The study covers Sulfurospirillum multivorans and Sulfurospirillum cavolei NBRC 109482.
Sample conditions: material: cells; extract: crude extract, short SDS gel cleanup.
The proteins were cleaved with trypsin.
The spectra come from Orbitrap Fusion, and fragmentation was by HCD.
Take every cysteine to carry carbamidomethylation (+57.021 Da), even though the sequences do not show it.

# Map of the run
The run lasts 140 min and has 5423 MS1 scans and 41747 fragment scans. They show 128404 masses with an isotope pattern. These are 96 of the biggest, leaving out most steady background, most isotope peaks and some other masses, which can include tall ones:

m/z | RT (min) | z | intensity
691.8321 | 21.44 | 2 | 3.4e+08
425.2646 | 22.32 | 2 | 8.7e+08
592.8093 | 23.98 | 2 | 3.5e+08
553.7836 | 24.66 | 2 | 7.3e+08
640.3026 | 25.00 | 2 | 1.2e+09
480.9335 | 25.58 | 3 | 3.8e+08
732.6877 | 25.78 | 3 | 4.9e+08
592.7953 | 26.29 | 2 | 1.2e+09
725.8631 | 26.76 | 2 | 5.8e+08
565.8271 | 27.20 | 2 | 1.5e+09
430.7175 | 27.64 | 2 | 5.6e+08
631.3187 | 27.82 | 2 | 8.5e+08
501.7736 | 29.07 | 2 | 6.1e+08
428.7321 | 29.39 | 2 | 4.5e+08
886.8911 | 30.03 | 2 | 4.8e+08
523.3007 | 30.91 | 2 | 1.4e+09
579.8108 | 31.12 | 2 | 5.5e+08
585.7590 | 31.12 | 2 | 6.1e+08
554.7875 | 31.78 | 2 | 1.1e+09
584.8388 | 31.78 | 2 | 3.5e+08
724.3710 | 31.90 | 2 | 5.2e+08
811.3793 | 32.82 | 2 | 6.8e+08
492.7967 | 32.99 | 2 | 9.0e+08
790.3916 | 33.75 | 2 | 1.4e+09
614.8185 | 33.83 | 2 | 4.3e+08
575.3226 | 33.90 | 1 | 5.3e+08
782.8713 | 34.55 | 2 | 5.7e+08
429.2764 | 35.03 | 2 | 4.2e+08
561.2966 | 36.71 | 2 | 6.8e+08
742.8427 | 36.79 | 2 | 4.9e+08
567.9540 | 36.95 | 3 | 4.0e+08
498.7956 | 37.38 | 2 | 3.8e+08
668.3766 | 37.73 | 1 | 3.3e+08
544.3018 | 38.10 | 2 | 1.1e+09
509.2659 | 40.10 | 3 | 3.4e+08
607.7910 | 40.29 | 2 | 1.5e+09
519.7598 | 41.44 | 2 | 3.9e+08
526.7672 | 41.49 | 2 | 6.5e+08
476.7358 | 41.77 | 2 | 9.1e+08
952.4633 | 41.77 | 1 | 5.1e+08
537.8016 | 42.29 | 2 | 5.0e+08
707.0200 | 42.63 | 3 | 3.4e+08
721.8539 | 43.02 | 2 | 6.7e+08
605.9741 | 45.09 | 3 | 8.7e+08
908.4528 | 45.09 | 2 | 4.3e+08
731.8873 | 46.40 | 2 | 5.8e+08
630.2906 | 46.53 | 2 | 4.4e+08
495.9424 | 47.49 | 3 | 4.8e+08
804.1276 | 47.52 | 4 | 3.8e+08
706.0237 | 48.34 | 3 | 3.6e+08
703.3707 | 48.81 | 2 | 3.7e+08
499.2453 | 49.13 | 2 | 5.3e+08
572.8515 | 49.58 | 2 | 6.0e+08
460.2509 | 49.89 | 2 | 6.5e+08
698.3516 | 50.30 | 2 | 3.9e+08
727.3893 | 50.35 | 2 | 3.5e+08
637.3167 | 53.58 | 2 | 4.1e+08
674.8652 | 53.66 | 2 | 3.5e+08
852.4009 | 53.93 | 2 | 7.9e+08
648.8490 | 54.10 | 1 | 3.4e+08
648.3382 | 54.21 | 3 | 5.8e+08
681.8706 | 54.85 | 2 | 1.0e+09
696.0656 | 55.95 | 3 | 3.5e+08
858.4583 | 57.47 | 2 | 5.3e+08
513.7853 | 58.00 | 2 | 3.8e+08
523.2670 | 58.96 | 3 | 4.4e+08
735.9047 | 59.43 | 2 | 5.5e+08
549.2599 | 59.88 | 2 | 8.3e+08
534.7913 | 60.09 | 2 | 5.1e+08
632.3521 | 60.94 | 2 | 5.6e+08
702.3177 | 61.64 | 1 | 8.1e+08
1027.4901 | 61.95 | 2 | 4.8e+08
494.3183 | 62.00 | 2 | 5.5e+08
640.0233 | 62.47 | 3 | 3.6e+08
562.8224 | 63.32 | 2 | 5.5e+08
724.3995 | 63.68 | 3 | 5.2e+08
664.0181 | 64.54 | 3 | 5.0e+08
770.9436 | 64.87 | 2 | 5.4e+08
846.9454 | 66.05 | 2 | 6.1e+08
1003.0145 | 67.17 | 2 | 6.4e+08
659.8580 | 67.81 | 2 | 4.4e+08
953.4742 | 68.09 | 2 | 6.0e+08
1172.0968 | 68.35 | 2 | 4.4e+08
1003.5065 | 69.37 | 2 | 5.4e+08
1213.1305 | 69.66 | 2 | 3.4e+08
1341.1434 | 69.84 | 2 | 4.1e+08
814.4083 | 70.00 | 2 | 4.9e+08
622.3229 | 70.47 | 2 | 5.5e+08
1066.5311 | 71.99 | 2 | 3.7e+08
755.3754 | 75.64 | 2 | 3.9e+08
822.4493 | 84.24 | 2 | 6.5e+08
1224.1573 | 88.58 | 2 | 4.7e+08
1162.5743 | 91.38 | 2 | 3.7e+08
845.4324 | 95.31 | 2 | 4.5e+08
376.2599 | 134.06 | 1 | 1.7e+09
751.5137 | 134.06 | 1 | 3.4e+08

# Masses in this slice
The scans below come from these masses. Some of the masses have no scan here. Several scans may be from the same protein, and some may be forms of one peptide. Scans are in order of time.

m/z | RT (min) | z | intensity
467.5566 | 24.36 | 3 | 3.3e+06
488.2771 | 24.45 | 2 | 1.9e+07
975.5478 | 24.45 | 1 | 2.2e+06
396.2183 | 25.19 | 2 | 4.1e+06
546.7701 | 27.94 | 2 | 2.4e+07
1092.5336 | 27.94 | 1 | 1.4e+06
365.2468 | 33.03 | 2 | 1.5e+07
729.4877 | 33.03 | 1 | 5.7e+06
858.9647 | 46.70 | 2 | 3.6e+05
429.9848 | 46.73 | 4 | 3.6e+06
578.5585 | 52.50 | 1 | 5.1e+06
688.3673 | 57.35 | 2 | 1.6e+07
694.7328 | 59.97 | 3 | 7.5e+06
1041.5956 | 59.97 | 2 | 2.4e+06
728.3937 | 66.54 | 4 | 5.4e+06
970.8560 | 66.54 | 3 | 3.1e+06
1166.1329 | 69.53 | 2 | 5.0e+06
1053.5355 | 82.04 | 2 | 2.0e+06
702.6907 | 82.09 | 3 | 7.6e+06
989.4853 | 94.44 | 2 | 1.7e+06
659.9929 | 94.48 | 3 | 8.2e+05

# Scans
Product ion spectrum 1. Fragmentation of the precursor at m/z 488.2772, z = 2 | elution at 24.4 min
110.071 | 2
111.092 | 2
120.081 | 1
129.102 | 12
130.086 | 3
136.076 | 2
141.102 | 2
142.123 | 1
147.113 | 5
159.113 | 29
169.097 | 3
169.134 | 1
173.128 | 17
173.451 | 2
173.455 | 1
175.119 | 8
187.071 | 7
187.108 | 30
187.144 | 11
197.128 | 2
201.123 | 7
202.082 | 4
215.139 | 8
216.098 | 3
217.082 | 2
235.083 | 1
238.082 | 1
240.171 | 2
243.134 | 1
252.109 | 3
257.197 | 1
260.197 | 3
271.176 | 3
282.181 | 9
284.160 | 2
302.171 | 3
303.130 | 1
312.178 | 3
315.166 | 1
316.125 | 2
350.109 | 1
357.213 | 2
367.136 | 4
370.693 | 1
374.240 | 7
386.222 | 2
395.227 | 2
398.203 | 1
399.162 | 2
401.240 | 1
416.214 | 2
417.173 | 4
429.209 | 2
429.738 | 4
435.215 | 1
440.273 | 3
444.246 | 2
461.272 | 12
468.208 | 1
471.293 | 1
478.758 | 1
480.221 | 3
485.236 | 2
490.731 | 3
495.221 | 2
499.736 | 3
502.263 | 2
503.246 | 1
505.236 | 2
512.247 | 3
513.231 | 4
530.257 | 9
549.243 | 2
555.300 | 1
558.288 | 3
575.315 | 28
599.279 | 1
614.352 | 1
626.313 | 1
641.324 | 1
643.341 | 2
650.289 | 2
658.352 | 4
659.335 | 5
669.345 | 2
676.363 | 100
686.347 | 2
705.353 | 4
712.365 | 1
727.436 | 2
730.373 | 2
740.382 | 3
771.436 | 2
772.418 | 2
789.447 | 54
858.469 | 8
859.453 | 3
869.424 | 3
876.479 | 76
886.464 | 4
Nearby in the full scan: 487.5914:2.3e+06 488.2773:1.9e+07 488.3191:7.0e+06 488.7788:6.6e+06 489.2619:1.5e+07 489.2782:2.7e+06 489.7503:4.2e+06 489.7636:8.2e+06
Fragment assignments:
129.102 → y1-H2O
130.086 → y1-NH3
147.113 → y1
159.113 → a2
169.097 → b2-H2O
173.128 → internal SI-CO
187.108 → b2
187.144 → internal IT-CO
197.128 → internal IT-H2O
201.123 → internal SI
202.082 → internal NS
215.139 → internal IT
216.098 → internal TN
260.197 → y2
282.181 → b3-H2O
284.160 → internal SIT-H2O
302.171 → internal SIT
303.130 → internal TNS
315.166 → internal SNL
316.125 → internal NSN
357.213 → y3-NH3
374.240 → y3
386.222 → y7-H2O(2+)
395.227 → y7(2+)
401.240 → b4
416.214 → internal SITN
417.173 → internal TNSN
429.209 → internal NSNL
429.738 → y8-H2O(2+)
444.246 → y4-NH3
461.272 → y4
558.288 → y5-NH3
575.315 → y5
658.352 → y6-H2O
659.335 → y6-NH3
676.363 → y6
771.436 → y7-H2O
772.418 → y7-NH3
789.447 → y7
858.469 → y8-H2O
859.453 → y8-NH3
876.479 → y8
First choice: VSITNSNLK - very high, 99%

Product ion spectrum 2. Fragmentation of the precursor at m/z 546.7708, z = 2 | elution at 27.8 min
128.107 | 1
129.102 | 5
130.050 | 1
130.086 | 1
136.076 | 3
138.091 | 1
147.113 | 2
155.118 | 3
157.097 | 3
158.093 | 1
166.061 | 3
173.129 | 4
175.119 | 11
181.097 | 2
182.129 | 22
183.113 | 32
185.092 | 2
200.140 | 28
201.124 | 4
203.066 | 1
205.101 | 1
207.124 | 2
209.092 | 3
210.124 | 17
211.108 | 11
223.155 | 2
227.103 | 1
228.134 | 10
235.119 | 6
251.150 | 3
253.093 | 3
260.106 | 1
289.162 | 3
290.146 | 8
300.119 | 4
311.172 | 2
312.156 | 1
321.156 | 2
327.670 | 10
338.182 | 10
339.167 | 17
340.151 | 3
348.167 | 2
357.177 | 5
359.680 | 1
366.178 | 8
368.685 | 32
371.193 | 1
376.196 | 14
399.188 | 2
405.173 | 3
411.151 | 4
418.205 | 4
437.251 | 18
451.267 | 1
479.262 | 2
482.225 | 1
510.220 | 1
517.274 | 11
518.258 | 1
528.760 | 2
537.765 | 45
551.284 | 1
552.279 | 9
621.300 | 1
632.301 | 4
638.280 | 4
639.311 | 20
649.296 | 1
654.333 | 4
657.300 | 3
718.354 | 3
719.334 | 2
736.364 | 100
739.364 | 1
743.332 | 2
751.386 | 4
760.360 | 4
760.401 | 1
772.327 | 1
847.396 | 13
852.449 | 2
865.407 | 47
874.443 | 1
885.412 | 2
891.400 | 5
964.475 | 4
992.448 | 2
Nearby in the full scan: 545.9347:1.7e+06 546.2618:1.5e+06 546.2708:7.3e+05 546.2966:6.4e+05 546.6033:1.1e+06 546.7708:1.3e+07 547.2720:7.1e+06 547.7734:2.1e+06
Fragment assignments:
136.076 → Y immonium
157.097 → internal PS-CO
158.093 → y1-NH3
175.119 → y1
185.092 → internal PS
200.140 → a2
203.066 → internal SD
209.092 → internal EP-H2O
210.124 → b2-H2O
211.108 → b2-NH3
227.103 → internal EP
228.134 → b2
300.119 → internal PSD
321.156 → y2-NH3
338.182 → y2
339.167 → b3-H2O
340.151 → b3-NH3
357.177 → b3
359.680 → y6-H2O(2+)
368.685 → y6(2+)
399.188 → internal PSDV
437.251 → y3
537.765 → precursor-H2O(2+)
552.279 → y4
621.300 → y5-H2O
638.280 → b6-H2O
639.311 → y5
718.354 → y6-H2O
719.334 → y6-NH3
736.364 → y6
847.396 → y7-H2O
865.407 → y7
964.475 → y8
First choice: QVEPSDVYR - very high, 99%

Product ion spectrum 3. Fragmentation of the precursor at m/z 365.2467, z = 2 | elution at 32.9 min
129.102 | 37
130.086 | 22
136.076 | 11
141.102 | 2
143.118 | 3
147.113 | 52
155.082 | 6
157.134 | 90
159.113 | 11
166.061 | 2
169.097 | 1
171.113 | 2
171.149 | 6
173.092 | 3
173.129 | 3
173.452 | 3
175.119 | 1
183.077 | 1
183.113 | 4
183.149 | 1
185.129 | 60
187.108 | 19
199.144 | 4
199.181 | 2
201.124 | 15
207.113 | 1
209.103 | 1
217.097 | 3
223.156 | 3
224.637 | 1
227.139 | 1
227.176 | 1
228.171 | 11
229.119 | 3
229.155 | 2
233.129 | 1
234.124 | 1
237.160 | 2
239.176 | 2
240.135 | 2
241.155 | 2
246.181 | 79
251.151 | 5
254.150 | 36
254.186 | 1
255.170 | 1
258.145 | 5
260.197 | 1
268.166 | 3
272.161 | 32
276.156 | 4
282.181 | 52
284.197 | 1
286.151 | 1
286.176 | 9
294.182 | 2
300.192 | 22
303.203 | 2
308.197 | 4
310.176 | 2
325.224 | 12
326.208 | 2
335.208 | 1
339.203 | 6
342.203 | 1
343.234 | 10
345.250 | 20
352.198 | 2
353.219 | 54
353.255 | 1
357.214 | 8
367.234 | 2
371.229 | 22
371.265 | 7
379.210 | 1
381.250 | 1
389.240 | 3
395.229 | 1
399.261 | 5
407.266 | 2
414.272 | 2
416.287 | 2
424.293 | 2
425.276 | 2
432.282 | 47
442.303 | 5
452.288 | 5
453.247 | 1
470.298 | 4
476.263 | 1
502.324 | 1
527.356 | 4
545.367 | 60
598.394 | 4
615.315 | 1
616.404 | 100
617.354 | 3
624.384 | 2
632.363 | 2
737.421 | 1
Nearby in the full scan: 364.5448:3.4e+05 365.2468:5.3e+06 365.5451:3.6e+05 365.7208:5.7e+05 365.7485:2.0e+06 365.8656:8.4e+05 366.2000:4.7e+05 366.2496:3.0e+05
Fragment assignments:
129.102 → y1-H2O
130.086 → y1-NH3
147.113 → y1
157.134 → a2
159.113 → internal SV-CO
169.097 → internal SV-H2O
171.149 → internal VV-CO
173.129 → internal LS-CO
183.113 → internal LS-H2O
185.129 → b2
187.108 → internal SV
199.144 → internal VV
201.124 → internal LS
228.171 → y2-H2O
229.155 → y2-NH3
246.181 → y2
254.150 → internal ALS-H2O
268.166 → internal SVV-H2O
272.161 → internal ALS
286.176 → internal SVV
300.192 → y6-NH3(2+)
345.250 → y3
367.234 → b4-H2O
371.229 → internal ALSV
399.261 → internal LSVV
414.272 → y4-H2O
432.282 → y4
527.356 → y5-H2O
545.367 → y5
598.394 → y6-H2O
616.404 → y6
First choice: IALSVVK - very high, 99%

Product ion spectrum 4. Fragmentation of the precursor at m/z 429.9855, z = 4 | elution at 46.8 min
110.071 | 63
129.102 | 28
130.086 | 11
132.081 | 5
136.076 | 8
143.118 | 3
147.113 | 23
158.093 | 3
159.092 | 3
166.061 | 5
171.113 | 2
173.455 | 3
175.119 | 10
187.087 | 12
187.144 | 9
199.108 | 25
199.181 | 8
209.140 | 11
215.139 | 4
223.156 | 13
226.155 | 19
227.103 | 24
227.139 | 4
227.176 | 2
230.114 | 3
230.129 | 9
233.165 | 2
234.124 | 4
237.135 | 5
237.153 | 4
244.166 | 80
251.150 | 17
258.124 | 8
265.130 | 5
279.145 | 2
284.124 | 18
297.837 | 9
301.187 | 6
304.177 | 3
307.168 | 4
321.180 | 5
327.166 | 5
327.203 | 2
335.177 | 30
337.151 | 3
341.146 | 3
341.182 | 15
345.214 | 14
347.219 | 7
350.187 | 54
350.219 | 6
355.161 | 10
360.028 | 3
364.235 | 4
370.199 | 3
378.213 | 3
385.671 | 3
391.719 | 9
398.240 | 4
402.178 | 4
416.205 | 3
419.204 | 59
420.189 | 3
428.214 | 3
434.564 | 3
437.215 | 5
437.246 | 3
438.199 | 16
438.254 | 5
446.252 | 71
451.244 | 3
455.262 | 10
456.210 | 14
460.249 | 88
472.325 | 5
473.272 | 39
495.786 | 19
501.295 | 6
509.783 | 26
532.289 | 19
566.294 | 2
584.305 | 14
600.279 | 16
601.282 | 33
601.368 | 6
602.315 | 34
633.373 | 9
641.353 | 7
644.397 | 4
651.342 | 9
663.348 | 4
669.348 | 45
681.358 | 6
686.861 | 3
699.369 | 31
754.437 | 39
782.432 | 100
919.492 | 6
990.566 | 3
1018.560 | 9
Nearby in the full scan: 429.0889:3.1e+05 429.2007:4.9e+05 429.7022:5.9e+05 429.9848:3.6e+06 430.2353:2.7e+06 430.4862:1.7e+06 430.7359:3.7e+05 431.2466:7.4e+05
Fragment assignments:
110.071 → H immonium
129.102 → y1-H2O
130.086 → y1-NH3
147.113 → y1
171.113 → internal TP-CO
199.108 → internal TP
209.140 → internal HV-CO
223.156 → internal LH-CO
226.155 → y2-H2O
227.103 → internal PE
227.139 → y2-NH3
230.114 → internal GAT
237.135 → internal HV
244.166 → y2
251.150 → internal LH
284.124 → internal PEG
304.177 → b2
307.168 → b7(3+)
327.166 → internal GATP
327.203 → y3-H2O
335.177 → b5(2+)
341.182 → y7-H2O(2+)
345.214 → y3
350.187 → y7(2+)
350.219 → internal IHV
355.161 → internal PEGA
364.235 → internal LHI
391.719 → b6(2+)
398.240 → y4-H2O
402.178 → b3-NH3
419.204 → b3
434.564 → b11(3+)
451.244 → b7-H2O(2+)
455.262 → y5-H2O
456.210 → internal PEGAT
460.249 → b7(2+)
473.272 → y5
501.295 → internal LHIH
509.783 → b8(2+)
532.289 → b4
584.305 → y6-H2O
602.315 → y6
641.353 → y12-NH3(2+)
651.342 → b11(2+)
669.348 → b5
681.358 → y7-H2O
686.861 → b12(2+)
699.369 → y7
754.437 → a6
782.432 → b6
919.492 → b7
990.566 → a8
1018.560 → b8
First choice: RFDLHIHVPEGATPK - very high, 99%

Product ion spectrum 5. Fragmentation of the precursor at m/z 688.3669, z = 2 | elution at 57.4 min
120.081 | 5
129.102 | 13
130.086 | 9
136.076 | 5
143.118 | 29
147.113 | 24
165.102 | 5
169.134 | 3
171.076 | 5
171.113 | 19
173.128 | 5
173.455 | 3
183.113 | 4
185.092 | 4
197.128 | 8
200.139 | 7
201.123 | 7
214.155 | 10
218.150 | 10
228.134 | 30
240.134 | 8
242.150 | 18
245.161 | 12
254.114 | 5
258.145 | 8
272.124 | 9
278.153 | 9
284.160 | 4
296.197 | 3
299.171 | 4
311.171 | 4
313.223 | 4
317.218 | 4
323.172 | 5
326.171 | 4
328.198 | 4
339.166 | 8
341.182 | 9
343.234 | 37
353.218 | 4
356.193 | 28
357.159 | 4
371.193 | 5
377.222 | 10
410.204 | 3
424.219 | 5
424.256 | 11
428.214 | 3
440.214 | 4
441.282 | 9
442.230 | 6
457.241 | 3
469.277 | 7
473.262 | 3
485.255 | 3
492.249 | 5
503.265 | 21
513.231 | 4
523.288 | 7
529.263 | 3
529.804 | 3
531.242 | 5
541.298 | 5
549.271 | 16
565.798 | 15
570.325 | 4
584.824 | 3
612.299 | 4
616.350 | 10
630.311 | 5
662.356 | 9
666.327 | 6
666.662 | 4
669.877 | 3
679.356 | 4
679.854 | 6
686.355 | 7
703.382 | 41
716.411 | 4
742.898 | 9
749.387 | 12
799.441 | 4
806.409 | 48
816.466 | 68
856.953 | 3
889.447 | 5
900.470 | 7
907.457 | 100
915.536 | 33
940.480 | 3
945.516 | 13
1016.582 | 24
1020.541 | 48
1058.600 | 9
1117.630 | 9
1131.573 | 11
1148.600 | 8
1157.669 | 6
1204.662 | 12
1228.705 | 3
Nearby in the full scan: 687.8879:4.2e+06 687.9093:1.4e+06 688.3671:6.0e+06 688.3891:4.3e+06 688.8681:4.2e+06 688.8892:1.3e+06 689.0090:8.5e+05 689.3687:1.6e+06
Fragment assignments:
129.102 → y1-H2O
130.086 → y1-NH3
147.113 → y1
200.139 → a3
228.134 → b3
272.124 → internal GDV
278.153 → y2
299.171 → internal GIQ
328.198 → a4
339.166 → b4-NH3
356.193 → b4
377.222 → y3
441.282 → a5
469.277 → b5
492.249 → y4
549.271 → y5
565.798 → y11-H2O(2+)
570.325 → b6
662.356 → y6
679.356 → precursor-H2O(2+)
679.854 → precursor-NH3(2+)
749.387 → y7
806.409 → y8
889.447 → y9-H2O
907.457 → y9
1020.541 → y10
1131.573 → y11-NH3
1148.600 → y11
First choice: GGIQITGSLGDVMK - very high, 99%
Likely also present: GLSTTVLSLCPVK/2 at m/z 687.89, with b2 171.113, b3 258.145, y3 343.234, y4 503.265, y5 616.350, y6 703.382, y7 816.466, y8 915.536, y9 1016.582, y10 1117.630, y11 1204.662

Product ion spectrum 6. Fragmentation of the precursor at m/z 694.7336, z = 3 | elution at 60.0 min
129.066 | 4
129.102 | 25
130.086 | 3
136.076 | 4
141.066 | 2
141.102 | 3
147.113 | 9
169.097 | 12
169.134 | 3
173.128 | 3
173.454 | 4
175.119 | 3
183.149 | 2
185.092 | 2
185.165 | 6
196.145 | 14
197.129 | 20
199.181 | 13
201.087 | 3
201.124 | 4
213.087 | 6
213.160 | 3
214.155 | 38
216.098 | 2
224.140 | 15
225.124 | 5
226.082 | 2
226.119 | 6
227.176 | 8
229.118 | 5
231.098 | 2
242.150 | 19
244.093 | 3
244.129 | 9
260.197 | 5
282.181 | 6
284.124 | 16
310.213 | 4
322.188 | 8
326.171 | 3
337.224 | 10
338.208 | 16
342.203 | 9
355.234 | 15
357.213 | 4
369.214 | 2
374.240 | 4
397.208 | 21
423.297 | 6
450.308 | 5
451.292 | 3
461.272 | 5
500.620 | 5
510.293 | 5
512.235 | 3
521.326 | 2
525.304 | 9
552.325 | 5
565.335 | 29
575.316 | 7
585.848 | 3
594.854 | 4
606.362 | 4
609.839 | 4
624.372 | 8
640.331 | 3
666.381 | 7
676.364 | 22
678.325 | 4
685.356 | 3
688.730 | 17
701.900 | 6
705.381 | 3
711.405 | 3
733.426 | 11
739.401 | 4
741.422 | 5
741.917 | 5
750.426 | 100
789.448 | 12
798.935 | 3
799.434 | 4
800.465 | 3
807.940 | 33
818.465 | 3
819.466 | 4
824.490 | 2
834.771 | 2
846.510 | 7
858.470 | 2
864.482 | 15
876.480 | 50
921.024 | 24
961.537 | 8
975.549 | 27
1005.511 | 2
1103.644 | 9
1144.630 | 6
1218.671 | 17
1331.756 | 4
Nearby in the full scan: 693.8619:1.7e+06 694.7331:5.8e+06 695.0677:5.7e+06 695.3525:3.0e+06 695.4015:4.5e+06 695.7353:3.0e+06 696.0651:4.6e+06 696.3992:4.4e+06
Against scan 1, the neutral mass is about 1106.64 Da heavier. Shared peaks include that scan's y1, y2, y3, y4, y5, y6, y7 and y8.
Fragment assignments:
129.102 → y1-H2O
130.086 → y1-NH3
141.102 → internal PA-CO
147.113 → y1
169.097 → internal PA
173.128 → internal SI-CO
185.092 → internal DP-CO
199.181 → internal LL-CO
201.124 → internal SI
213.087 → internal DP
214.155 → a2
216.098 → internal TN
224.140 → b2-H2O
225.124 → b2-NH3
227.176 → internal LL
229.118 → internal ID
242.150 → b2
244.129 → internal DK
260.197 → y2
282.181 → internal PAI
284.124 → internal DPA
326.171 → internal IDP
337.224 → b3-H2O
338.208 → b3-NH3
342.203 → internal LID
355.234 → b3
357.213 → y3-NH3
374.240 → y3
397.208 → internal IDPA
450.308 → b4-H2O
451.292 → b4-NH3
461.272 → y4
525.304 → internal PAIDK
552.325 → y10(2+)
565.335 → b5-H2O
575.316 → y5
594.854 → b11-H2O(2+)
609.839 → y11(2+)
624.372 → internal PAIDKV
666.381 → y12(2+)
676.364 → y6
688.730 → precursor-H2O(3+)
701.900 → y13(2+)
733.426 → b7-H2O
741.422 → y14-H2O(2+)
741.917 → y14-NH3(2+)
750.426 → y14(2+)
789.448 → y7
798.935 → y15-H2O(2+)
799.434 → y15-NH3(2+)
807.940 → y15(2+)
846.510 → b8-H2O
858.470 → y8-H2O
864.482 → y16(2+)
876.480 → y8
921.024 → y17(2+)
961.537 → b9-H2O
975.549 → y9
1103.644 → y10
1218.671 → y11
1331.756 → y12
First choice: QLLIDPAIDKVSITNSNLK - very high, 99%

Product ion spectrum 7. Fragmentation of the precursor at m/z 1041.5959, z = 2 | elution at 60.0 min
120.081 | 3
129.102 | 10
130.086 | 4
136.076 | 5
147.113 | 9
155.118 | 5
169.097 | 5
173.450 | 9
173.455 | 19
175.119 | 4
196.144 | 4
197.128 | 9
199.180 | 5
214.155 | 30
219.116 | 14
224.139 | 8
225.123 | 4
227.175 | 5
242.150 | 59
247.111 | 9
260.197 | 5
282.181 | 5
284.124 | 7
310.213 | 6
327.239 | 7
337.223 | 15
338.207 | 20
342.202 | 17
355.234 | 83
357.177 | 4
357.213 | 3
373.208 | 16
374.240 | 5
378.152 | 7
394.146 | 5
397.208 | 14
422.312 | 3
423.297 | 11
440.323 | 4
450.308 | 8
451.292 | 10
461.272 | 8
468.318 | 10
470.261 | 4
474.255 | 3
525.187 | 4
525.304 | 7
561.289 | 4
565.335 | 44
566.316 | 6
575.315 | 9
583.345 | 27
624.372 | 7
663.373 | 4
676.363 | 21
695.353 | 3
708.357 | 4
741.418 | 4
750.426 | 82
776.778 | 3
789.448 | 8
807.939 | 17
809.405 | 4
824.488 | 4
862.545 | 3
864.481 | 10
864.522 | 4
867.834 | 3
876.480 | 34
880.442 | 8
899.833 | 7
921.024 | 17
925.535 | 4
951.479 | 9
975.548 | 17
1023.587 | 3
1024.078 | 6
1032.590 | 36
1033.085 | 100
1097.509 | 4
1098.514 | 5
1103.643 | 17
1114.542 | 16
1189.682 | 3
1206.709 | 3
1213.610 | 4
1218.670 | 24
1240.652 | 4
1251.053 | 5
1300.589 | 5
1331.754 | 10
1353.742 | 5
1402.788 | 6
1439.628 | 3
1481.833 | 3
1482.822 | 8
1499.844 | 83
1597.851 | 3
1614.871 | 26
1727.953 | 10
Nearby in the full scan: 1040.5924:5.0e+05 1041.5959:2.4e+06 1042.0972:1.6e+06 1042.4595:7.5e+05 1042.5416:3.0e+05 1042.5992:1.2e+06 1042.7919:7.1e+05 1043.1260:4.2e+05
Same neutral mass as scan 6, at another charge and at about the same time. Recurring here: scan 6's y9, y10, y11, y12, y14(2+), y15(2+), y16(2+) and y17(2+).
Fragment assignments:
129.102 → y1-H2O
130.086 → y1-NH3
147.113 → y1
169.097 → internal PA
199.180 → internal LL-CO
214.155 → a2
224.139 → b2-H2O
225.123 → b2-NH3
227.175 → internal LL
242.150 → b2
260.197 → y2
282.181 → internal PAI
284.124 → internal DPA
327.239 → a3
337.223 → b3-H2O
338.207 → b3-NH3
342.202 → internal LID
355.234 → b3
357.213 → y3-NH3
374.240 → y3
397.208 → internal IDPA
440.323 → a4
450.308 → b4-H2O
451.292 → b4-NH3
461.272 → y4
468.318 → b4
525.304 → internal PAIDK
565.335 → b5-H2O
566.316 → b5-NH3
575.315 → y5
583.345 → b5
624.372 → internal PAIDKV
663.373 → b6-NH3
676.363 → y6
741.418 → y14-H2O(2+)
750.426 → y14(2+)
789.448 → y7
807.939 → y15(2+)
864.481 → y16(2+)
864.522 → b8
876.480 → y8
921.024 → y17(2+)
975.548 → y9
1032.590 → precursor-H2O(2+)
1033.085 → precursor-NH3(2+)
1103.643 → y10
1189.682 → b11-NH3
1206.709 → b11
1218.670 → y11
1331.754 → y12
1402.788 → y13
1481.833 → y14-H2O
1482.822 → y14-NH3
1499.844 → y14
1597.851 → y15-NH3
1614.871 → y15
1727.953 → y16
First choice: QLLIDPAIDKVSITNSNLK - very high, 99%

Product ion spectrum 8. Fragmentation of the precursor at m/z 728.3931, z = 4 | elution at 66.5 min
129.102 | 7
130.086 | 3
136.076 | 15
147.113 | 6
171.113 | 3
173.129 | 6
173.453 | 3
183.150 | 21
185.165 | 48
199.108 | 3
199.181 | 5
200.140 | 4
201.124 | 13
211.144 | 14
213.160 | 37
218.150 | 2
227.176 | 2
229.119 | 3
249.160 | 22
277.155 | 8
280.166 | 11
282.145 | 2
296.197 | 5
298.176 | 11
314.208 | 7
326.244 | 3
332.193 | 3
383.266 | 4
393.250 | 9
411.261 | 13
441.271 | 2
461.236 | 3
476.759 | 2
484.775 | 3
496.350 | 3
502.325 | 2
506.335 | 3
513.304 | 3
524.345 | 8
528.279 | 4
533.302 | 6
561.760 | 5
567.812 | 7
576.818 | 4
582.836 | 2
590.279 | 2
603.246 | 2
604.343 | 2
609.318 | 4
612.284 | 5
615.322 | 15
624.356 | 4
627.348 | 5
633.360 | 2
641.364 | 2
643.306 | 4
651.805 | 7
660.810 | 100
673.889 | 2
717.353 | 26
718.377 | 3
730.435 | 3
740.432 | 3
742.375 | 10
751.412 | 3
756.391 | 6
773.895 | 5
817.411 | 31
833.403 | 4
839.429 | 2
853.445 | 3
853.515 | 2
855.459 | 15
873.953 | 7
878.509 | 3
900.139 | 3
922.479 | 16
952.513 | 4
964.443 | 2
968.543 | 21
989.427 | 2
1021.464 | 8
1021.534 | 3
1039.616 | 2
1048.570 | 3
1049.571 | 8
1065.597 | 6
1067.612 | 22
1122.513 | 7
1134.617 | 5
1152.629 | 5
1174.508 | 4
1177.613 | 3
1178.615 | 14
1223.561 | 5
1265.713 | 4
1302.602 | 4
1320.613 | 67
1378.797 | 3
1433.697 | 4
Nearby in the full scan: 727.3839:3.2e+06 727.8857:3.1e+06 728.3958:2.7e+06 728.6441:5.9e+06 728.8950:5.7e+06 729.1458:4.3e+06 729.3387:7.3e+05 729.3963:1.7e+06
Fragment assignments:
129.102 → y1-H2O
130.086 → y1-NH3
147.113 → y1
171.113 → internal PT-CO
183.150 → internal PL-CO
185.165 → a2
199.108 → internal PT
199.181 → internal LI-CO
200.140 → y2-H2O
201.124 → y2-NH3
211.144 → internal PL
213.160 → b2
218.150 → y2
227.176 → internal LI
229.119 → internal ID
280.166 → internal PLS-H2O
296.197 → internal LSI-H2O
298.176 → internal PLS
314.208 → internal LSI
326.244 → b3
332.193 → y3
411.261 → internal PLSI
441.271 → b4
461.236 → y4
484.775 → b9(2+)
524.345 → internal PLSII
561.760 → y10(2+)
582.836 → b11(2+)
590.279 → y5
603.246 → internal PTTGMD
612.284 → y11(2+)
615.322 → y17(3+)
651.805 → y12-H2O(2+)
660.810 → y12(2+)
673.889 → b13-H2O(2+)
717.353 → y13(2+)
718.377 → y6
730.435 → b14-H2O(2+)
740.432 → b7
773.895 → y14(2+)
817.411 → y15(2+)
833.403 → y7
853.515 → b8
873.953 → y16(2+)
900.139 → y25(3+)
922.479 → y17(2+)
964.443 → y8
968.543 → b9
1021.464 → y9
1039.616 → a10
1067.612 → b10
1122.513 → y10
1152.629 → b22-NH3(2+)
1223.561 → y11
1302.602 → y12-H2O
1320.613 → y12
1433.697 → y13
First choice: VLIDNGKIDVPLSIIPTTGMDKEENAK - very high, 99%

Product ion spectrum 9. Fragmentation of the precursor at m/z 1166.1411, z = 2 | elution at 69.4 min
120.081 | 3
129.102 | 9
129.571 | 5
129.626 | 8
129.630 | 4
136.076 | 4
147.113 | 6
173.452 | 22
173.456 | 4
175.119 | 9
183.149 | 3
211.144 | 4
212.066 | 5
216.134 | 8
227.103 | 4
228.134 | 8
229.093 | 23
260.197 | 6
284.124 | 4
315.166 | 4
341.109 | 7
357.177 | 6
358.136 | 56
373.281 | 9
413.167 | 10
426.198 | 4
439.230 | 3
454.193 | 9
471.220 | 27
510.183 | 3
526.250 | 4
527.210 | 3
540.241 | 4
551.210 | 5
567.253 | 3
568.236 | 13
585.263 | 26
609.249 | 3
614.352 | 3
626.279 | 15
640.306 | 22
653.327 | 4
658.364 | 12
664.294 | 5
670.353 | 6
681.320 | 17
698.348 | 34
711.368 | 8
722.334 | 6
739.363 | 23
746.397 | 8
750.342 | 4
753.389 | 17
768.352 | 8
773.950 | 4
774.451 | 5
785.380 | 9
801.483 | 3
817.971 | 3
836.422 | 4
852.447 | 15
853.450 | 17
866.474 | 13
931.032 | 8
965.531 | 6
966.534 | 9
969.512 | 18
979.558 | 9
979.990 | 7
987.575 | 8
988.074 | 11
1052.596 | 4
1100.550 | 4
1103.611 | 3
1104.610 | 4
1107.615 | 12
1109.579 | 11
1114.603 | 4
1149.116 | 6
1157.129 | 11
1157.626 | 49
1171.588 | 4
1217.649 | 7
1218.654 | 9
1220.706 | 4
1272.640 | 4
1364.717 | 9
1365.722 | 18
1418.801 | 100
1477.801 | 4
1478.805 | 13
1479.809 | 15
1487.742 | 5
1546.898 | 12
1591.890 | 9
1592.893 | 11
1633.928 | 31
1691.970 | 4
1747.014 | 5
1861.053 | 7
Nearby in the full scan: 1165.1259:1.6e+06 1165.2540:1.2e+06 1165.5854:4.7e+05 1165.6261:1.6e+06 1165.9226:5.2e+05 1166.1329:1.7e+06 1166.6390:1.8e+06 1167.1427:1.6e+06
Fragment assignments:
136.076 → Y immonium
175.119 → y1
212.066 → b2-NH3
216.134 → internal SK
228.134 → internal IN
229.093 → b2
315.166 → internal NIS
341.109 → b3-NH3
357.177 → internal NEI
358.136 → b3
439.230 → y3
454.193 → b4-NH3
471.220 → b4
567.253 → b5-H2O
568.236 → b5-NH3
585.263 → b5
640.306 → y5
670.353 → a6
681.320 → b6-NH3
698.348 → b6
753.389 → y6
768.352 → b7-NH3
773.950 → y13(2+)
774.451 → y13(2+) isotope
785.380 → b7
866.474 → y7
931.032 → y16(2+)
979.558 → y8
987.575 → y17(2+)
988.074 → y17(2+) isotope
1107.615 → y9
1157.129 → precursor-H2O(2+)
1157.626 → precursor-NH3(2+)
1220.706 → y10
1418.801 → y12
1546.898 → y13
1633.928 → y14
1691.970 → b15
1747.014 → y15
1861.053 → y16
First choice: NNEINISKPTLQLIISNYTR - very high, 99%

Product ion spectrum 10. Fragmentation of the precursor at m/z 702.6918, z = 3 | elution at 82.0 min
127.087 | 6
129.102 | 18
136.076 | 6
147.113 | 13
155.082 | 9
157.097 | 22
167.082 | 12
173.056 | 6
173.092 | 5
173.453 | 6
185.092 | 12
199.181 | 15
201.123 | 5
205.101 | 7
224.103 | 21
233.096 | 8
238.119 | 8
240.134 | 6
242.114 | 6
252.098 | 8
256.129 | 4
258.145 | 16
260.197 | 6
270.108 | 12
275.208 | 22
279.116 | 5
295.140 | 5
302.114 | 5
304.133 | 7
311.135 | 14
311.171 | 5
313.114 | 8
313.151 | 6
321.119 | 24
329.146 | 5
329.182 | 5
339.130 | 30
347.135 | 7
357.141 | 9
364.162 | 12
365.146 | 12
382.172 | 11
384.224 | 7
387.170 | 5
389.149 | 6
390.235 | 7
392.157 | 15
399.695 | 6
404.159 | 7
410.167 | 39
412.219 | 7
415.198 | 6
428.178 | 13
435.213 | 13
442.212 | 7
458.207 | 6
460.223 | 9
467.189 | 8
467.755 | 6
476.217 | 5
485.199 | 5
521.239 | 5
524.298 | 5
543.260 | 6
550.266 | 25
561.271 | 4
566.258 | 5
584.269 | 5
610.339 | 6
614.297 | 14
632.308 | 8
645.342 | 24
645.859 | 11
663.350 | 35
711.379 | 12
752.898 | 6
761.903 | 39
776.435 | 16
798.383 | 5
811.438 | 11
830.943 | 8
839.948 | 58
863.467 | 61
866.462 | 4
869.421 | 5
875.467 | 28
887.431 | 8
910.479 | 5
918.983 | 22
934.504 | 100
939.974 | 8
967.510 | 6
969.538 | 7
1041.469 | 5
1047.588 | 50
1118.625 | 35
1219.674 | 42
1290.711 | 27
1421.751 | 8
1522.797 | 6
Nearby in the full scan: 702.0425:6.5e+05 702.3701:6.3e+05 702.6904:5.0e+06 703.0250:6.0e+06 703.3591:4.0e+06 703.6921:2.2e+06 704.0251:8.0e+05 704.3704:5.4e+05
Fragment assignments:
127.087 → internal GP-CO
129.102 → y1-H2O
147.113 → y1
155.082 → internal GP
157.097 → internal GV
167.082 → internal PS-H2O
173.056 → b2
173.092 → internal AT
185.092 → internal PS
201.123 → internal VT
205.101 → internal TM-CO
233.096 → internal TM
238.119 → internal PSA-H2O
240.134 → internal GVT-H2O
242.114 → a3
252.098 → b3-H2O
256.129 → internal PSA
258.145 → internal GVT
270.108 → b3
275.208 → y2
304.133 → internal TMA
313.151 → internal GPSA
329.146 → a4
329.182 → internal AGVT
339.130 → b4-H2O
357.141 → b4
389.149 → internal LCD
390.235 → y3
404.159 → internal CDK
410.167 → b5-H2O
412.219 → internal PSAGV
428.178 → b5
467.189 → b6-H2O
467.755 → y8(2+)
485.199 → b6
524.298 → y9(2+)
550.266 → y4
566.258 → b7-H2O
584.269 → b7
610.339 → y11(2+)
645.342 → y5-H2O
645.859 → y12(2+)
663.350 → y5
711.379 → y13(2+)
752.898 → y14-H2O(2+)
761.903 → y14(2+)
776.435 → y6
811.438 → y15(2+)
830.943 → y16-H2O(2+)
839.948 → y16(2+)
863.467 → y7
866.462 → y17-H2O(2+)
875.467 → y17(2+)
918.983 → y18(2+)
934.504 → y8
967.510 → y19(2+)
1041.469 → b12-H2O
1047.588 → y9
1118.625 → y10
1219.674 → y11
1290.711 → y12
1421.751 → y13
1522.797 → y14
First choice: DGPSAGVTMATAIASILCDKK - very high, 99%

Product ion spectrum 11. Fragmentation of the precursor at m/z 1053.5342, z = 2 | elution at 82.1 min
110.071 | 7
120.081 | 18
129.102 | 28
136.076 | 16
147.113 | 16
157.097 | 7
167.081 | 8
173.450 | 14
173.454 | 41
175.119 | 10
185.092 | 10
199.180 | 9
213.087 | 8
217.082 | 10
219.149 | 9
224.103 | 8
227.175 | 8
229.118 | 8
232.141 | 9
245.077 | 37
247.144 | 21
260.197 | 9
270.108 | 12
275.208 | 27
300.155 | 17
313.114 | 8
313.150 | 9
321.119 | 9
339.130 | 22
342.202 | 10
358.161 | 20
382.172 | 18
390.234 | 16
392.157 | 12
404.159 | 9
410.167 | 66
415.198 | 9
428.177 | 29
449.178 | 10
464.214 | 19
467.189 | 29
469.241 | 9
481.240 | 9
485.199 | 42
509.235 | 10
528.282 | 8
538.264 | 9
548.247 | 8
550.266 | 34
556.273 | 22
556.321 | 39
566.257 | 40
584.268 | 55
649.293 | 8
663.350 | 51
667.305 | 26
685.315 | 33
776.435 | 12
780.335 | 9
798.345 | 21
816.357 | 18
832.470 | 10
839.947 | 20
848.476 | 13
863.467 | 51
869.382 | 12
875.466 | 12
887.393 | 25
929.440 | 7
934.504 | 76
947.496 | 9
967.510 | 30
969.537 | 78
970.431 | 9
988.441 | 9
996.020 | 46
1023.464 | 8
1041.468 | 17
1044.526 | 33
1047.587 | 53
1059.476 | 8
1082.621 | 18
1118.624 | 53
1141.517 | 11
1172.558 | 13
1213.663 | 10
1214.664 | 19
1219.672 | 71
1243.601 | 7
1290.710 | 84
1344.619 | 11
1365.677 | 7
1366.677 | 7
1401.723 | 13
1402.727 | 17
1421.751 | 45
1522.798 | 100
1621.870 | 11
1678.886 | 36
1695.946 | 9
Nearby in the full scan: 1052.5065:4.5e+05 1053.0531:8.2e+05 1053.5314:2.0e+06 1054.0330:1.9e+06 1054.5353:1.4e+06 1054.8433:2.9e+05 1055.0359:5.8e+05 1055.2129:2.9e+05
Same neutral mass as scan 10, at another charge and at about the same time. The peaks in common include scan 10's y10, y11, y12, y13, y14, y16(2+), y17(2+) and y19(2+).
Fragment assignments:
129.102 → y1-H2O
147.113 → y1
157.097 → internal GV
167.081 → internal PS-H2O
185.092 → internal PS
199.180 → internal IL-CO
227.175 → internal IL
270.108 → b3
275.208 → y2
313.150 → internal GPSA
339.130 → b4-H2O
390.234 → y3
404.159 → internal CDK
410.167 → b5-H2O
428.177 → b5
467.189 → b6-H2O
485.199 → b6
550.266 → y4
556.273 → a7
566.257 → b7-H2O
584.268 → b7
663.350 → y5
667.305 → b8-H2O
685.315 → b8
776.435 → y6
798.345 → b9-H2O
816.357 → b9
839.947 → y16(2+)
863.467 → y7
869.382 → b10-H2O
875.466 → y17(2+)
887.393 → b10
934.504 → y8
967.510 → y19(2+)
970.431 → b11-H2O
988.441 → b11
996.020 → y20(2+)
1041.468 → b12-H2O
1044.526 → precursor-H2O(2+)
1047.587 → y9
1059.476 → b12
1118.624 → y10
1172.558 → b13
1219.672 → y11
1243.601 → b14
1290.710 → y12
1421.751 → y13
1522.798 → y14
1621.870 → y15
1678.886 → y16
First choice: DGPSAGVTMATAIASILCDKK - very high, 99%

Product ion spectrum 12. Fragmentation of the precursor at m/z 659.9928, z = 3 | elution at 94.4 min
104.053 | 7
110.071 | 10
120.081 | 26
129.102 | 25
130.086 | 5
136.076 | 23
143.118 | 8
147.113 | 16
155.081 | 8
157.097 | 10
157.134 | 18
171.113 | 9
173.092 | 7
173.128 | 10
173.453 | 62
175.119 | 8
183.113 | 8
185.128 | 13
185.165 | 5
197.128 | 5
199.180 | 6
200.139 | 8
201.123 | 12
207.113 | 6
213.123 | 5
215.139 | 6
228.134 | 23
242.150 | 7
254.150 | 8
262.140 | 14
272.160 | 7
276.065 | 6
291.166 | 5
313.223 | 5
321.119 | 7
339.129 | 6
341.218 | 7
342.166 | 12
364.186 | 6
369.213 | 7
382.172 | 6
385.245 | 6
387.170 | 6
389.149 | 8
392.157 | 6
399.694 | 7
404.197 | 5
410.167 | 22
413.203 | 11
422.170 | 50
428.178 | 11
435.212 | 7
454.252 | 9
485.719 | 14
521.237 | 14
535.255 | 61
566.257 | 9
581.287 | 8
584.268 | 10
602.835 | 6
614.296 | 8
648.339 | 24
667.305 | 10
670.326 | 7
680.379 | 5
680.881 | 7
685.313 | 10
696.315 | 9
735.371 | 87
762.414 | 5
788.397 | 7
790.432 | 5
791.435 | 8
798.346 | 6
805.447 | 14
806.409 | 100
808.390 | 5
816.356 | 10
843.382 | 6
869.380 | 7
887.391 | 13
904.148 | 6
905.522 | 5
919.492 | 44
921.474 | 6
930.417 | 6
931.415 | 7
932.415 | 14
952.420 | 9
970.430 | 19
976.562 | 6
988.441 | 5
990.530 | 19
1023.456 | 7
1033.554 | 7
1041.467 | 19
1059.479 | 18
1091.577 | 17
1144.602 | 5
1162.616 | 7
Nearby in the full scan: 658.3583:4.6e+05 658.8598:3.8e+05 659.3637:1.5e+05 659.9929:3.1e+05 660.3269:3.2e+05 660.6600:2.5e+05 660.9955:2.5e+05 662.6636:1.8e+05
Relative to scan 10, the neutral mass is about 128.10 Da lighter. Recurring here: scan 10's b5, b7 and y1. Moved by the same mass: that scan's y3 to 262.140 (y2 here), y4 to 422.170 (y3 here), y5 to 535.255 (y4 here), y6 to 648.339 (y5 here), y7 to 735.371 (y6 here).
Fragment assignments:
104.053 → M immonium
129.102 → y1-H2O
130.086 → y1-NH3
147.113 → y1
155.081 → internal GP
157.097 → internal GV
157.134 → internal AI-CO
173.092 → internal AT
173.128 → internal VT-CO
183.113 → internal VT-H2O
185.128 → internal AI
201.123 → internal VT
228.134 → internal AGV
254.150 → internal IAS-H2O
262.140 → y2
272.160 → internal IAS
276.065 → internal CD
339.129 → b4-H2O
385.245 → internal IASI
389.149 → internal LCD
410.167 → b5-H2O
422.170 → y3
428.178 → b5
535.255 → y4
566.257 → b7-H2O
584.268 → b7
648.339 → y5
667.305 → b8-H2O
685.313 → b8
735.371 → y6
788.397 → y7-H2O
798.346 → b9-H2O
806.409 → y7
816.356 → b9
869.380 → b10-H2O
887.391 → b10
919.492 → y8
970.430 → b11-H2O
988.441 → b11
990.530 → y9
1041.467 → b12-H2O
1059.479 → b12
1091.577 → y10
1144.602 → y11-H2O
1162.616 → y11
First choice: DGPSAGVTMATAIASILCDK - very high, 99%

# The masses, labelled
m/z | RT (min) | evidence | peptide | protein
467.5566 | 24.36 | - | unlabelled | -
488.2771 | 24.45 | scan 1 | VSITNSNLK | lon
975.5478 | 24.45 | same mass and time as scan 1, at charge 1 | VSITNSNLK | lon
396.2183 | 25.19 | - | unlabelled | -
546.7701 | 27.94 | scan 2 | QVEPSDVYR | lon
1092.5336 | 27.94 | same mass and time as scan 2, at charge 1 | QVEPSDVYR | lon
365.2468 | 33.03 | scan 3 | IALSVVK | lon
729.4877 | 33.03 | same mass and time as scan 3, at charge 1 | IALSVVK | lon
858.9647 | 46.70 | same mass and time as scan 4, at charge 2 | RFDLHIHVPEGATPK | lon
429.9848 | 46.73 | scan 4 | RFDLHIHVPEGATPK | lon
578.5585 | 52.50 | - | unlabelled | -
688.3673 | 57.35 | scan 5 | GGIQITGSLGDVMK | lon
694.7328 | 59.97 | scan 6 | QLLIDPAIDKVSITNSNLK | lon
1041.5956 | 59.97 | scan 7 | QLLIDPAIDKVSITNSNLK | lon
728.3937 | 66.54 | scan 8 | VLIDNGKIDVPLSIIPTTGMDKEENAK | lon
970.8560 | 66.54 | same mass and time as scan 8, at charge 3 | VLIDNGKIDVPLSIIPTTGMDKEENAK | lon
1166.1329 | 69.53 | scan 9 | NNEINISKPTLQLIISNYTR | lon
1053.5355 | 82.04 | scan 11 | DGPSAGVTMATAIASILCDKK | lon
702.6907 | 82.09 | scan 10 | DGPSAGVTMATAIASILCDKK | lon
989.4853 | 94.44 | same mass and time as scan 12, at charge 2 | DGPSAGVTMATAIASILCDK | lon
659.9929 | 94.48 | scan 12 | DGPSAGVTMATAIASILCDK | lon

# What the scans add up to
- Scans 1, 2, 3, 4, 5, 6, 7, 8, 9, 10, 11 and 12: 10 peptides of Lon protease (lon, A0AA86AM78). These scans cover residues 529-548, 569-587, 633-646 and 651-729 of its 807 residues.